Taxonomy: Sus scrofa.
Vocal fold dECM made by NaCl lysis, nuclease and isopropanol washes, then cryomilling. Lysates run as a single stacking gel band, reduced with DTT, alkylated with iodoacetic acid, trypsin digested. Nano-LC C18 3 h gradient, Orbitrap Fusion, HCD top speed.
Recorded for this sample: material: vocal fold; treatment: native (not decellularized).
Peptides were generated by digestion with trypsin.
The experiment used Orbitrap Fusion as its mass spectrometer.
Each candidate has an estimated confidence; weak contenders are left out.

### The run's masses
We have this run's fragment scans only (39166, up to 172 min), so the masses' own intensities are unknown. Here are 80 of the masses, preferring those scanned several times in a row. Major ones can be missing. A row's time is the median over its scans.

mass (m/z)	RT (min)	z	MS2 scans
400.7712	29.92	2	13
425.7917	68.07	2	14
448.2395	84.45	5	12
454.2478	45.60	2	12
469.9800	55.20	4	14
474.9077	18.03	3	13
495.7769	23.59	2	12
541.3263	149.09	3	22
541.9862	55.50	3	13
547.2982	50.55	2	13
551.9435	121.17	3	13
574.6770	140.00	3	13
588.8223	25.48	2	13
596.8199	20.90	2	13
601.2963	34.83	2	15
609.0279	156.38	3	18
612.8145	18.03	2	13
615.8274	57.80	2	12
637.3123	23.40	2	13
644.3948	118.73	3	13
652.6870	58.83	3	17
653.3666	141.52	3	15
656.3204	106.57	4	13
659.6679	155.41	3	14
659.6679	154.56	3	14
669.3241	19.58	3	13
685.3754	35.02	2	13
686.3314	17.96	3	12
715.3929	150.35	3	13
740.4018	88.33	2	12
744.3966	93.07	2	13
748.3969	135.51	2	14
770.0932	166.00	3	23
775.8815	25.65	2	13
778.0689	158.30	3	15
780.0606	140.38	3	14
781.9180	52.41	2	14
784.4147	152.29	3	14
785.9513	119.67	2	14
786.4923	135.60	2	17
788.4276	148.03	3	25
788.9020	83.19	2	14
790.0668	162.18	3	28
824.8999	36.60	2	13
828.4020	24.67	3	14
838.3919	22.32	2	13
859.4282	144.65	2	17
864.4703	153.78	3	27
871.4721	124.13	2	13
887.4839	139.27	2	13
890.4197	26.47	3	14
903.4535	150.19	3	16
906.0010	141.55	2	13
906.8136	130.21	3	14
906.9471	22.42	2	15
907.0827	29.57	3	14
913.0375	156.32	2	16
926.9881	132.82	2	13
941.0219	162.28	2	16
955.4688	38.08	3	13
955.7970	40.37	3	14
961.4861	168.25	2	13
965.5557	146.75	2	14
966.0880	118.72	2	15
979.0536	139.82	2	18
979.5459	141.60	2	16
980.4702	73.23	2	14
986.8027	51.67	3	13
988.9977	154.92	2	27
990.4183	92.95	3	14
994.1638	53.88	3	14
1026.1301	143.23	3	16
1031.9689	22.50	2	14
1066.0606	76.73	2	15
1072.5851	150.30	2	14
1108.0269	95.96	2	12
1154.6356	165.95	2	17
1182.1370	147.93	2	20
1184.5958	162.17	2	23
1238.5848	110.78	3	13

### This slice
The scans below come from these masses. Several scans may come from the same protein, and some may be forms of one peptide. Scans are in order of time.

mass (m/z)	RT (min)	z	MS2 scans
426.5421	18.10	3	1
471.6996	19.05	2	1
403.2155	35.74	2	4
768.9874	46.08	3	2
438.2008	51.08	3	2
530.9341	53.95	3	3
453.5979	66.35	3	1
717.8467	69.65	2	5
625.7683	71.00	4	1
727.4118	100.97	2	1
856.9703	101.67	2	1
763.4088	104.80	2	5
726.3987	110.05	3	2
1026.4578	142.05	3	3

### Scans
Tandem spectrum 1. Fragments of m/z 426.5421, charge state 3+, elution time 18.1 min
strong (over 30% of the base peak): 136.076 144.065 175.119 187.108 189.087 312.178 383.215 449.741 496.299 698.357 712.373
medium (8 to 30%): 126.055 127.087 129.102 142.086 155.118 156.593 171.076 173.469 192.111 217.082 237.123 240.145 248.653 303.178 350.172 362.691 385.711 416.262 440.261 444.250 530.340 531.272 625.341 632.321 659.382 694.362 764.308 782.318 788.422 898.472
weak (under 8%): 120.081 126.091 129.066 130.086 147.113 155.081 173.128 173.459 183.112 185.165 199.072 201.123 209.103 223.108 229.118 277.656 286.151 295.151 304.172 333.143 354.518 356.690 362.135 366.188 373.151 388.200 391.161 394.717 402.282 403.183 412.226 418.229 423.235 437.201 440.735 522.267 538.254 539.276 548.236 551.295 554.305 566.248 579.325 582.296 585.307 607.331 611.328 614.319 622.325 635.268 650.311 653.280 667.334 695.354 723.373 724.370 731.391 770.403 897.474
Assigned peaks: y1 +R (175.12); y2 +H (312.18); y2 2+ (156.59); y3 +A (383.22); y3 2+ (192.11); y4 +I (496.30); y4 2+ (248.65); y5 +E (625.34); y6 +S (712.37); y6 2+ (356.69); y7 +K[Carboxymethyl] (898.47); y7 2+ (449.74); y8 2+ +Y (531.27); y8 3+ (354.52); y9 3+ +T (388.20); b2 +DT (217.08); b4 +YK[Carboxymethyl] (566.25); b5 +S (653.28); b6 +E (782.32); y2-NH3 (295.15); y3-NH3 (366.19); y5-H2O (607.33); y5-H2O 2+ (304.17); y6-H2O (694.36); y7-H2O 2+ (440.74); y8-H2O 2+ (522.27); b2-H2O (199.07); b3-H2O (362.14); b4-H2O (548.24); b5-H2O (635.27); b6-H2O (764.31); a2 (189.09); a4 (538.25); int. AH (209.10); int. YK[Carboxymethyl] (350.17); int. K[Carboxymethyl]SE (403.18); int. YK[Carboxymethyl]S (437.20); immonium Y (136.08)
Proposed sequence: DTYK[Carboxymethyl]SEIAHR
Estimated confidence: 0.75
Could also be: something unlisted (0.25)
Source protein: Albumin (ALB, P08835), if the peptide is right

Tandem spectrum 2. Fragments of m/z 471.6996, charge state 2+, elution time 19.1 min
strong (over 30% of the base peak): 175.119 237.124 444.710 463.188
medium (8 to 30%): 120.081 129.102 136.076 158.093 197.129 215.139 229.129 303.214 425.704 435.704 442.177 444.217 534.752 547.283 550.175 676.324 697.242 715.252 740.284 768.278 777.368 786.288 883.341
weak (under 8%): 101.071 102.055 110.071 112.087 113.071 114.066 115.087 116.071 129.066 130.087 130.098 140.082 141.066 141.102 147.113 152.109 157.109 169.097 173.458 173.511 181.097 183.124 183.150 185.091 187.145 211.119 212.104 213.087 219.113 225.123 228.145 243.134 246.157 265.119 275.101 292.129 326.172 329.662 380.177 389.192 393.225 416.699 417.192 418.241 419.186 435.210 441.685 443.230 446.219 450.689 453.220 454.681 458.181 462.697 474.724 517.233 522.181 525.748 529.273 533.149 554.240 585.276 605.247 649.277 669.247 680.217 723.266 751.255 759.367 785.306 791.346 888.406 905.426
Assigned peaks: y1 +R (175.12); y2 +A (246.16); y3 +F (393.23); y4 +C[Carboxymethyl] (554.24); y5 +C[Carboxymethyl] (715.25); y6 +A (786.29); b2 +RA (228.15); b4 +C[Carboxymethyl]C[Carboxymethyl] (550.18); b5 +F (697.24); b6 +A (768.28); y1-H2O (157.11); y1-NH3 (158.09); y2-NH3 (229.13); b2-NH3 (211.12); b4-NH3 (533.15); b5-NH3 (680.22); b6-NH3 (751.26); a4 (522.18); a5 (669.25); a6 (740.28); precursor-H2O 2+ (462.70); precursor-NH3 2+ (463.19); immonium R-NH3 (112.09); immonium F (120.08)
Proposed sequence: RAC[Carboxymethyl]C[Carboxymethyl]FAR
Estimated confidence: 0.99
Source protein: Calcium-transporting ATPase (ATP2A1, A0A8D1AY45)
Apparently also in the isolation window: ELTYQTEEDRK [z=3] - y1 (147.11); b2 (243.13); y2 (303.21); y3 (418.24); y4 (547.28); y5 (676.32); y6 (777.37); y7 (905.43)

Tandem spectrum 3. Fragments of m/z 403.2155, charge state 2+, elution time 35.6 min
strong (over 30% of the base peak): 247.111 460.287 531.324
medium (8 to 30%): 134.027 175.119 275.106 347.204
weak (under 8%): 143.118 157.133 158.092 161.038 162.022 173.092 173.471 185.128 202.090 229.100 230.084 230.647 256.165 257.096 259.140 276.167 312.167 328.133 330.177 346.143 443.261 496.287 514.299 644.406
Assigned peaks: y1 +R (175.12); y2 +T (276.17); y3 +A (347.20); y4 +L (460.29); y4 2+ (230.65); y5 +A (531.32); y6 +L (644.41); b2 +C[Carboxymethyl]L (275.11); b3 +A (346.14); y1-NH3 (158.09); y2-NH3 (259.14); y3-NH3 (330.18); y4-NH3 (443.26); y5-NH3 (514.30); b2-H2O (257.10); b3-H2O (328.13); a1 (134.03); a2 (247.11); int. LA-CO (157.13); int. AT (173.09); int. LA (185.13); int. ALA (256.17)
Proposed sequence: C[Carboxymethyl]LALATR
Estimated confidence: 0.99
Source protein: Calcium-transporting ATPase (ATP2A1, A0A8D1AY45)

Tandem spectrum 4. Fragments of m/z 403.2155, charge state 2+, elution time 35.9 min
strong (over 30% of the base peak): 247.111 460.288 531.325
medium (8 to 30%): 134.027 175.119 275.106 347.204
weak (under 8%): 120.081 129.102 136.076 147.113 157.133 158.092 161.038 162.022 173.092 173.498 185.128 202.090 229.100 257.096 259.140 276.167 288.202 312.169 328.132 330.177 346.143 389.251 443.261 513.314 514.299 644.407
Same precursor as scan 3 and at about the same time. Recurring here: that scan's b2, b3, y1, y2, y3, y4, y5 and y6.
Assigned peaks: y1 +R (175.12); y2 +T (276.17); y3 +A (347.20); y4 +L (460.29); y5 +A (531.33); y6 +L (644.41); b2 +C[Carboxymethyl]L (275.11); b3 +A (346.14); y1-NH3 (158.09); y2-NH3 (259.14); y3-NH3 (330.18); y4-NH3 (443.26); y5-H2O (513.31); y5-NH3 (514.30); b2-H2O (257.10); b3-H2O (328.13); a1 (134.03); a2 (247.11); int. LA-CO (157.13); int. AT (173.09); int. LA (185.13)
Proposed sequence: C[Carboxymethyl]LALATR
Estimated confidence: 0.99
Source protein: Calcium-transporting ATPase (ATP2A1, A0A8D1AY45)

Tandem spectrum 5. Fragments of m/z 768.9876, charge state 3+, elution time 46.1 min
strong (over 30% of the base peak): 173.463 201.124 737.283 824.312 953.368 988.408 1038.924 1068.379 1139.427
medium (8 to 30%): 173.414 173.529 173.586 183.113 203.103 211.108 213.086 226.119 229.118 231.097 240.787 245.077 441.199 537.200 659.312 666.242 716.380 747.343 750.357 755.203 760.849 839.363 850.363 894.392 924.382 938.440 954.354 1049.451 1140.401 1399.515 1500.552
Assigned peaks: y4 (537.20); y5 +E (666.24); y6 +A (737.28); y7 +S (824.31); y8 +E (953.37); y9 +D (1068.38); y10 +A (1139.43); y12 +C[Carboxymethyl]V (1399.52); y13 +T (1500.55); y17 2+ (988.41); y18 2+ +T (1038.92); b2 +EV (229.12); b2-H2O (211.11); b4-H2O (441.20); b6-H2O (659.31); b9-H2O (1049.45); a2 (201.12); int. TE-CO (203.10); int. TE-H2O (213.09); int. TE (231.10); int. DE (245.08)
Proposed sequence: EVTEFAKTC[Carboxymethyl]VADESAENC[Carboxymethyl]DK
Estimated confidence: 0.99
Source protein: Albumin (ALB, P08835)

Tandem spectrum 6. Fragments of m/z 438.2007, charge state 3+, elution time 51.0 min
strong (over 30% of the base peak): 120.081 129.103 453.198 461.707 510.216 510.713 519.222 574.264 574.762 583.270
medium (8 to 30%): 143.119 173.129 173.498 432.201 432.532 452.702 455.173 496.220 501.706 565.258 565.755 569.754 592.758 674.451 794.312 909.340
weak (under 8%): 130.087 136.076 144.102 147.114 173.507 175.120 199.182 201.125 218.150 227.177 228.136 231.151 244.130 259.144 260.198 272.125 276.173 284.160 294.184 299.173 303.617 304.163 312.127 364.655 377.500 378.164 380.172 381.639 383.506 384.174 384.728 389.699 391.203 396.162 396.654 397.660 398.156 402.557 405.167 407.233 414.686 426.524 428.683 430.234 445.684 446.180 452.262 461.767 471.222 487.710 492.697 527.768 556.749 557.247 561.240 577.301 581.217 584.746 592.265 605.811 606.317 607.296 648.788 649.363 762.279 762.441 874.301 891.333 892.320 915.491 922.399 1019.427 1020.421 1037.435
Assigned peaks: y1 +K (147.11); y2 +F (294.18); y6 2+ (405.17); y7 +L (922.40); y7 2+ (461.71); y8 +D (1037.44); y8 2+ (519.22); y9 2+ +K (583.27); b2 +FK (276.17); b3 +D (391.20); b6 2+ +LGE[Cation:Ca] (364.66); b7 2+ +Q (428.68); b8 +Y (1019.43); b8 2+ (510.22); y1-H2O (129.10); y1-NH3 (130.09); y6-H2O 2+ (396.16); y6-NH3 2+ (396.65); y7-H2O 2+ (452.70); y7-NH3 2+ (453.20); y8-NH3 (1020.42); y8-NH3 2+ (510.71); y9-H2O 2+ (574.26); y9-NH3 2+ (574.76); b2-NH3 (259.14); b4-NH3 2+ (244.13); b8-NH3 2+ (501.71); precursor-H2O 3+ (432.20); precursor-NH3 3+ (432.53); immonium F (120.08); immonium Y (136.08)
Proposed sequence: FKDLGEQYFK and a calcium ion in place of two protons (+37.947 Da), position not fixed by the fragments
Estimated confidence: 0.90
Source protein: Albumin (ALB, P08835)

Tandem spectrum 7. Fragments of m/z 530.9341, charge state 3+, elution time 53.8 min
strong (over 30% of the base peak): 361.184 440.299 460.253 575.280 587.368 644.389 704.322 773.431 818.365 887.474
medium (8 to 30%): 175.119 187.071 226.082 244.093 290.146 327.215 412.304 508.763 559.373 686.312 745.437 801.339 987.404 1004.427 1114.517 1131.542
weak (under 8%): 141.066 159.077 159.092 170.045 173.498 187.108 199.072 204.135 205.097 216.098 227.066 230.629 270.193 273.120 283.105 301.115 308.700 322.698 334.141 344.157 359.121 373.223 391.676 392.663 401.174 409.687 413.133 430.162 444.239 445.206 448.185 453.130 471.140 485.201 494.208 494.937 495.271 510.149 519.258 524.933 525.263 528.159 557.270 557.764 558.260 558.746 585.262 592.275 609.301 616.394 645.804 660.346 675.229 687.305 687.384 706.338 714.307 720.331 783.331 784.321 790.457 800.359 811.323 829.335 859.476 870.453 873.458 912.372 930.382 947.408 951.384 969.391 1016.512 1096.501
Assigned peaks: y1 +R (175.12); y2 +D (290.15); y3 +A (361.18); y4 +V (460.25); y4 2+ (230.63); y5 +D (575.28); y6 +E (704.32); y7 +N (818.37); y7 2+ (409.69); y8 +E (947.41); y9 +G (1004.43); b2 +RI (270.19); b3 +G (327.22); b4 +I (440.30); b5 +F (587.37); b6 +G (644.39); b6 2+ (322.70); b7 +E (773.43); b8 +N (887.47); b8 2+ (444.24); b9 +E (1016.51); b9 2+ (508.76); b10 +D (1131.54); y2-NH3 (273.12); y3-NH3 (344.16); y5-H2O (557.27); y6-H2O (686.31); y7-H2O (800.36); y7-NH3 (801.34); y7-NH3 2+ (401.17); y8-NH3 (930.38); y9-NH3 (987.40); y9-NH3 2+ (494.21); b8-NH3 (870.45); b10-NH3 (1114.52); b10-NH3 2+ (557.76); a4 (412.30); a5 (559.37); a6 (616.39); a7 (745.44); a8 (859.48); precursor-H2O 3+ (524.93); precursor-NH3 3+ (525.26); int. GE-CO (159.08); int. GE (187.07); int. FG (205.10); int. EN-CO (216.10); int. EN-H2O (226.08); int. EN (244.09); int. GEN-H2O (283.11); int. GEN (301.12); int. FGE (334.14); int. NED (359.12); int. FGEN (448.19); b10-NH3 2+ iso1 (558.26)
Proposed sequence: RIGIFGENEDVADR
Estimated confidence: 0.99
Source protein: Calcium-transporting ATPase (ATP2A1, A0A8D1AY45)

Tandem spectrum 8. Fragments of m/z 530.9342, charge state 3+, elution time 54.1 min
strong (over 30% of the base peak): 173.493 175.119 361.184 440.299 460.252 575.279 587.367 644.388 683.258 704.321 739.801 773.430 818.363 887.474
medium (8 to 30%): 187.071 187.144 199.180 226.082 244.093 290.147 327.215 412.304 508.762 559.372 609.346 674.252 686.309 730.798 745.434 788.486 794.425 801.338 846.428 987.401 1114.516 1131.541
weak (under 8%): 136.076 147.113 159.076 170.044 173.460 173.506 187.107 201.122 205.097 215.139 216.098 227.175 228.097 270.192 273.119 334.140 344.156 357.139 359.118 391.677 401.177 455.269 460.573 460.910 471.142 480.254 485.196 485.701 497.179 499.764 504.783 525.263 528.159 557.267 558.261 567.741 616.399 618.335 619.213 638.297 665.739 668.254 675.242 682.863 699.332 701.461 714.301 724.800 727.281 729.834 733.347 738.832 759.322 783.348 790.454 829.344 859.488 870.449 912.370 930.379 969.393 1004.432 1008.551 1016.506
The same precursor as scan 7 and at about the same time. Recurring here: that scan's y1, y2, y3, y4, y5, y6, y7 and y9.
Assigned peaks: y1 +R (175.12); y2 +D (290.15); y3 +A (361.18); y4 +V (460.25); y5 +D (575.28); y6 +E (704.32); y7 +N (818.36); y9 +GE (1004.43); b2 +RI (270.19); b3 +G (327.22); b4 +I (440.30); b5 +F (587.37); b6 +G (644.39); b7 +E (773.43); b8 +N (887.47); b9 2+ +E (508.76); b10 +D (1131.54); y2-NH3 (273.12); y3-NH3 (344.16); y5-H2O (557.27); y6-H2O (686.31); y7-NH3 (801.34); y7-NH3 2+ (401.18); y8-NH3 (930.38); y9-NH3 (987.40); y10-NH3 2+ (567.74); b8-NH3 (870.45); b10-NH3 (1114.52); a4 (412.30); a5 (559.37); a7 (745.43); precursor-NH3 3+ (525.26); int. GE-CO (159.08); int. GE (187.07); int. FG (205.10); int. EN-CO (216.10); int. EN-H2O (226.08); int. EN (244.09); int. FGE (334.14); int. NED (359.12)
Proposed sequence: RIGIFGENEDVADR
Estimated confidence: 0.99
Source protein: Calcium-transporting ATPase (ATP2A1, A0A8D1AY45)

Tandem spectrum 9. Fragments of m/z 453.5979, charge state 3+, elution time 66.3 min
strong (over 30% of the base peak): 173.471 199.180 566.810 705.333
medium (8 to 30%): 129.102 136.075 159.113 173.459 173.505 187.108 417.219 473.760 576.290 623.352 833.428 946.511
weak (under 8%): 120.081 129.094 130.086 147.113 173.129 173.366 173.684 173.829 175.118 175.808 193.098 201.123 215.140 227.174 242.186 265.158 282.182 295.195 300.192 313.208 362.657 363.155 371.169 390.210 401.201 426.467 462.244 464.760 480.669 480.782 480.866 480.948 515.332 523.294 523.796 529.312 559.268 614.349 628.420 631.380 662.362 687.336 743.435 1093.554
Assigned peaks: y1 +R (175.12); y4 +GTG (390.21); y5 +W (576.29); y6 +E (705.33); y7 +K (833.43); y7 2+ (417.22); y8 +I (946.51); y8 2+ (473.76); y9 2+ +V (523.29); y10 2+ +S (566.81); y11 2+ +L (623.35); b2 +IL (227.17); y5-NH3 (559.27); y11-H2O 2+ (614.35); a2 (199.18); int. SV-CO (159.11); int. LS-CO (173.13); int. SV (187.11); int. LS (201.12); int. IK (242.19); int. LSV-H2O (282.18); int. LSV (300.19); y9 2+ iso1 (523.80)
Proposed sequence: ILSVIKEWGTGR
Estimated confidence: 0.99
Source protein: Calcium-transporting ATPase (ATP2A1, A0A8D1AY45)

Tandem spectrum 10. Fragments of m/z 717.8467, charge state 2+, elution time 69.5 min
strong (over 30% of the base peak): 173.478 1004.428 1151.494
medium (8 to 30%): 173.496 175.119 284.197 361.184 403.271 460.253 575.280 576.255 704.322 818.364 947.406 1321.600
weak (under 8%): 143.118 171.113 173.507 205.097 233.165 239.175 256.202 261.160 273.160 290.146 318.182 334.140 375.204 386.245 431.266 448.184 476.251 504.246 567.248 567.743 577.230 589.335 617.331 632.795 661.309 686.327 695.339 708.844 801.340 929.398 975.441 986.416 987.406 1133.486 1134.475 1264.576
Against scan 7, the neutral mass is about 156.10 Da lighter. Shared peaks include scan 7's y2, y3, y4, y5, y6, y7, y8 and y9. Moved by the same mass: scan 7's b3 to 171.11 (b2 here), b4 to 284.20 (b3 here), b5 to 431.27 (b4 here), b7 to 617.33 (b6 here), b10 to 975.44 (b9 here).
Assigned peaks: y1 +R (175.12); y2 +D (290.15); y3 +A (361.18); y4 +V (460.25); y5 +D (575.28); y6 +E (704.32); y7 +N (818.36); y8 +E (947.41); y9 +G (1004.43); y10 +F (1151.49); y10 2+ (576.26); y11 +I (1264.58); y11 2+ (632.80); y12 +G (1321.60); y12 2+ (661.31); b2 +IG (171.11); b3 +I (284.20); b4 +F (431.27); b6 +GE (617.33); b9 +NED (975.44); y7-NH3 (801.34); y8-H2O (929.40); y9-H2O (986.42); y9-NH3 (987.41); y10-H2O (1133.49); y10-NH3 (1134.48); y10-H2O 2+ (567.25); y10-NH3 2+ (567.74); a2 (143.12); a3 (256.20); a4 (403.27); a6 (589.34); precursor-H2O 2+ (708.84); int. FG (205.10); int. IF-CO (233.17); int. IF (261.16); int. GIF (318.18); int. FGE (334.14); int. GIFG (375.20); int. FGEN (448.18)
Proposed sequence: IGIFGENEDVADR
Estimated confidence: 0.99
Source protein: Calcium-transporting ATPase (ATP2A1, A0A8D1AY45)

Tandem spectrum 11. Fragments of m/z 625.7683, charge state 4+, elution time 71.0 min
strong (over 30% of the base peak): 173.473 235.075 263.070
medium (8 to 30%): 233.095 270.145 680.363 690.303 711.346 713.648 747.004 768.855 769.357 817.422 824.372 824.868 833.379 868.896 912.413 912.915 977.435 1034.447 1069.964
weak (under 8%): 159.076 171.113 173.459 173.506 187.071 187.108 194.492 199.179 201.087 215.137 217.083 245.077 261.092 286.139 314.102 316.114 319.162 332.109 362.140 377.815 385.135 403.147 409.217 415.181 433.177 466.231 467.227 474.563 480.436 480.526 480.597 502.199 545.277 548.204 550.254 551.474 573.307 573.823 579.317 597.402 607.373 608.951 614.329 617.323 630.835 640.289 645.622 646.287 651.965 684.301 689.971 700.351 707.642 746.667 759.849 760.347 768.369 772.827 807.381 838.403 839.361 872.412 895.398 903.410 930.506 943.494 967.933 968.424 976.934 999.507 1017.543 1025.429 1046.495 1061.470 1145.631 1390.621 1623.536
Assigned peaks: y3 +GDK (319.16); y4 +F (466.23); y5 +L (579.32); y6 +T (680.36); y7 +H (817.42); y7 2+ (409.22); y8 +I (930.51); y9 +S (1017.54); y10 +K (1145.63); y11 2+ +D (630.84); y12 2+ +C[Carboxymethyl] (711.35); y12 3+ (474.56); y13 2+ +N[Deamidated] (768.86); y14 2+ +E (833.38); y15 2+ +A (868.90); y16 2+ +S (912.41); y17 2+ +E (976.93); y18 2+ +D (1034.45); y18 3+ (689.97); y19 2+ +A (1069.96); y19 3+ (713.65); y20 3+ +V (746.67); b2 +TC[Carboxymethyl] (263.07); b3 +V (362.14); b4 +A (433.18); b5 +D (548.20); y13-H2O 2+ (759.85); y13-NH3 2+ (760.35); y14-H2O 2+ (824.37); y14-NH3 2+ (824.87); y16-H2O 2+ (903.41); y17-H2O 2+ (967.93); y17-NH3 2+ (968.42); a2 (235.08); int. SA (159.08); int. VA (171.11); int. AD (187.07); int. AE (201.09); int. ES (217.08); int. C[Carboxymethyl]V-CO (233.10); int. DE (245.08); int. C[Carboxymethyl]V (261.09); int. VAD (286.14); int. DES-H2O (314.10); int. ADE (316.11); int. DES (332.11); int. ADES (403.15); int. VADE (415.18); y18 3+ iso1 (690.30); y20 3+ iso1 (747.00); y13 2+ iso1 (769.36); y16 2+ iso1 (912.92); y17 2+ iso1 (977.44)
Proposed sequence: TC[Carboxymethyl]VADESAEN[Deamidated]C[Carboxymethyl]DKSIHTLFGDK
Estimated confidence: 0.65
Could also be: TC[Carboxymethyl]VADESAEN[Deamidated]C[Carboxymethyl]DKSLHTLFGDK (0.30)
I/L variants: identical fragment masses.
Source protein: Albumin (ALB, P08835)

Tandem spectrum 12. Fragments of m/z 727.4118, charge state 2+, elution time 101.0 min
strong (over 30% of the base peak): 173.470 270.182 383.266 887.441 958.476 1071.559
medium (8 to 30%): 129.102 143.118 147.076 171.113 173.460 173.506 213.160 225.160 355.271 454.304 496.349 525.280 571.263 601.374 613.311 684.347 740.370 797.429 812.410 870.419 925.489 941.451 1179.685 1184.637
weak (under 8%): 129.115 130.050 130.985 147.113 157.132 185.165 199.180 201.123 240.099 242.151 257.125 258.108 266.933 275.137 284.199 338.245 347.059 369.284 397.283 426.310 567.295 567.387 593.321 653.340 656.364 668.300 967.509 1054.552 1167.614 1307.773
Assigned peaks: y1 +Q (147.08); y2 +Q (275.14); y4 +HL (525.28); y5 +Q (653.34); y6 +S (740.37); y7 +F (887.44); y8 +A (958.48); y9 +I (1071.56); y10 +L (1184.64); b2 +GL (171.11); b3 +V (270.18); b4 +L (383.27); b5 +I (496.35); b6 +A (567.39); b11 (1179.69); y1-NH3 (130.05); y2-H2O (257.13); y2-NH3 (258.11); y7-NH3 (870.42); y8-NH3 (941.45); y10-NH3 (1167.61); a2 (143.12); a4 (355.27); int. LV-CO (185.17); int. LV (213.16); int. LQ (242.15); int. VLIA (397.28)
Proposed sequence: GLVLIAFSQHLQQ
Estimated confidence: 0.99
Source protein: Albumin (ALB, P08835)

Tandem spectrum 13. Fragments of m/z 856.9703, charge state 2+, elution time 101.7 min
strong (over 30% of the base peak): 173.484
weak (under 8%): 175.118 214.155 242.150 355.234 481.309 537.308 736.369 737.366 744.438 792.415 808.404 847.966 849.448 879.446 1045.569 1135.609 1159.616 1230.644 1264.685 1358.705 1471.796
Assigned peaks: y7 (736.37); y8 +L (849.45); y10 +PV (1045.57); y11 +N (1159.62); y12 +A (1230.64); y13 +Q (1358.71); y14 +L (1471.80); b2 +QL (242.15); b3 +L (355.23); b5-NH3 (537.31); a2 (214.16); precursor-H2O 2+ (847.97)
Proposed sequence: QLLQANPVLEAFGNAK
Estimated confidence: 0.90
Source protein: Myosin-14 isoform 2 (A0A480TBN4)

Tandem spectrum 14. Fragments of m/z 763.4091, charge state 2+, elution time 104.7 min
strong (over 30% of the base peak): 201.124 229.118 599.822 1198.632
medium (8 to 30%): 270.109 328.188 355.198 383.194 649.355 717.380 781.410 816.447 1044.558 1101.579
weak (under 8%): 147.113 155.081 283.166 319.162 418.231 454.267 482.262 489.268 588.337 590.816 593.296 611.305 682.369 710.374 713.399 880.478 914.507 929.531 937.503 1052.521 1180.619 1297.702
Assigned peaks: y1 +K (147.11); y3 +GD (319.16); y4 +V (418.23); y5 +A (489.27); y6 +V (588.34); y7 +E (717.38); y8 +V (816.45); y9 +I (929.53); y10 +D (1044.56); y11 +G (1101.58); y12 +P (1198.63); y12 2+ (599.82); y13 +V (1297.70); y13 2+ (649.36); b2 +DI (229.12); b3 +V (328.19); b5 +PG (482.26); b7 +DI (710.37); y12-H2O (1180.62); y12-H2O 2+ (590.82); a2 (201.12); a5 (454.27); int. PG (155.08); int. PGD (270.11); int. PGDI (383.19); int. PGDIVE (611.31)
Proposed sequence: DIVPGDIVEVAVGDK
Estimated confidence: 0.99
Source protein: Calcium-transporting ATPase (ATP2A1, A0A8D1AY45)

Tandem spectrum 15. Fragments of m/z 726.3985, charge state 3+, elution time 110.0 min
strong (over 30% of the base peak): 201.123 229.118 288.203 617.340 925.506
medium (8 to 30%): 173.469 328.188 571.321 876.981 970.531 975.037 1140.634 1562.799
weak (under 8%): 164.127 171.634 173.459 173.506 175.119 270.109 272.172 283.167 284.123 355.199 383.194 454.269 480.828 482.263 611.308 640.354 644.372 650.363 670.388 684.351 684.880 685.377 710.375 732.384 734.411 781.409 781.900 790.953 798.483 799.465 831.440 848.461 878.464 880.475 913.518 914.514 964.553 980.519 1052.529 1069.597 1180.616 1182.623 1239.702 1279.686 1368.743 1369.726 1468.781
Assigned peaks: y1 +R (175.12); y2 +L (288.20); y5 +PAD (571.32); y6 +V (670.39); y7 +K (798.48); y8 +D (913.52); y9 +G (970.53); y10 +V (1069.60); y11 +A (1140.63); y12 +V (1239.70); y13 +E (1368.74); y13 2+ (684.88); y14 2+ +V (734.41); y15 2+ +I (790.95); y16 2+ +D (848.46); y17 2+ +G (876.98); y18 2+ +P (925.51); y18 3+ (617.34); y19 2+ +V (975.04); y19 3+ (650.36); b2 +DI (229.12); b3 +V (328.19); b5 +PG (482.26); b7 +DI (710.38); a2 (201.12); a5 (454.27); int. PGD (270.11); int. PAD (284.12); int. PGDI (383.19); int. PGDIVE (611.31); y13 2+ iso1 (685.38)
Proposed sequence: DIVPGDIVEVAVGDKVPADLR
Estimated confidence: 0.50
Could also be: DIVPGDIVEVAVGDKVPADIR (0.50)
I/L variants: identical fragment masses.
Source protein: Calcium-transporting ATPase (ATP2A1, A0A8D1AY45)

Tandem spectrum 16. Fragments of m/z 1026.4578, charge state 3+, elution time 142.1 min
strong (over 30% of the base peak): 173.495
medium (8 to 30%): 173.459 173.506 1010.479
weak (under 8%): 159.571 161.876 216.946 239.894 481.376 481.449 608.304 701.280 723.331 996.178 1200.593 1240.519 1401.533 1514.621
Assigned peaks: y5 (608.30); y6 +D (723.33); y9 +SSL (1010.48); y11 +N[Deamidated]D (1240.52); y12 +C[Carboxymethyl] (1401.53); y12 2+ (701.28); y13 +L (1514.62); b12-H2O (1200.59)
Proposed sequence: AGQYDGLVELATIC[Carboxymethyl]ALC[Carboxymethyl]N[Deamidated]DSSLDFNEAK
Estimated confidence: 0.60
Could also be: something unlisted (0.40)
Source protein: Calcium-transporting ATPase (ATP2A1, A0A8D1AY45), if the peptide is right

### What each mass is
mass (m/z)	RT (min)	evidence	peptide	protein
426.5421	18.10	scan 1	DTYK[Carboxymethyl]SEIAHR (uncertain)	ALB, if the peptide is right
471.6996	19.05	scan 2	RAC[Carboxymethyl]C[Carboxymethyl]FAR	ATP2A1
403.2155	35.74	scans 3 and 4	C[Carboxymethyl]LALATR	ATP2A1
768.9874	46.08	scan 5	EVTEFAKTC[Carboxymethyl]VADESAENC[Carboxymethyl]DK	ALB
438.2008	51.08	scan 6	FKDLGEQYFK plus a calcium ion in place of two protons (+37.947 Da), site not determined	ALB
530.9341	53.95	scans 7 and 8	RIGIFGENEDVADR	ATP2A1
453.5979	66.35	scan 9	ILSVIKEWGTGR	ATP2A1
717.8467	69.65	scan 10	IGIFGENEDVADR	ATP2A1
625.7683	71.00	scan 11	TC[Carboxymethyl]VADESAEN[Deamidated]C[Carboxymethyl]DKSIHTLFGDK (I or L uncertain)	ALB
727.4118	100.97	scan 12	GLVLIAFSQHLQQ	ALB
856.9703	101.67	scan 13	QLLQANPVLEAFGNAK	Myosin-14 isoform 2 (A0A480TBN4)
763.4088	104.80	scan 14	DIVPGDIVEVAVGDK	ATP2A1
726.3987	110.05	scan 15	DIVPGDIVEVAVGDKVPADLR (I or L uncertain)	ATP2A1
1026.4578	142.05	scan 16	AGQYDGLVELATIC[Carboxymethyl]ALC[Carboxymethyl]N[Deamidated]DSSLDFNEAK (uncertain)	ATP2A1, if the peptide is right

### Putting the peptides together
- Scans 2, 3, 4, 7, 8, 9, 10, 14 and 15: 7 peptides of Calcium-transporting ATPase (ATP2A1, A0A8D1AY45). These scans cover residues 144-164, 544-555, 560-566, 637-650 and 671-677 of its 1078 residues. Scan 16 may belong here too.
- Scans 5, 6, 11 and 12: 4 peptides of Albumin (ALB, P08835). These scans cover residues 35-57 and 69-97 of its 607 residues. Scan 1 may belong here too.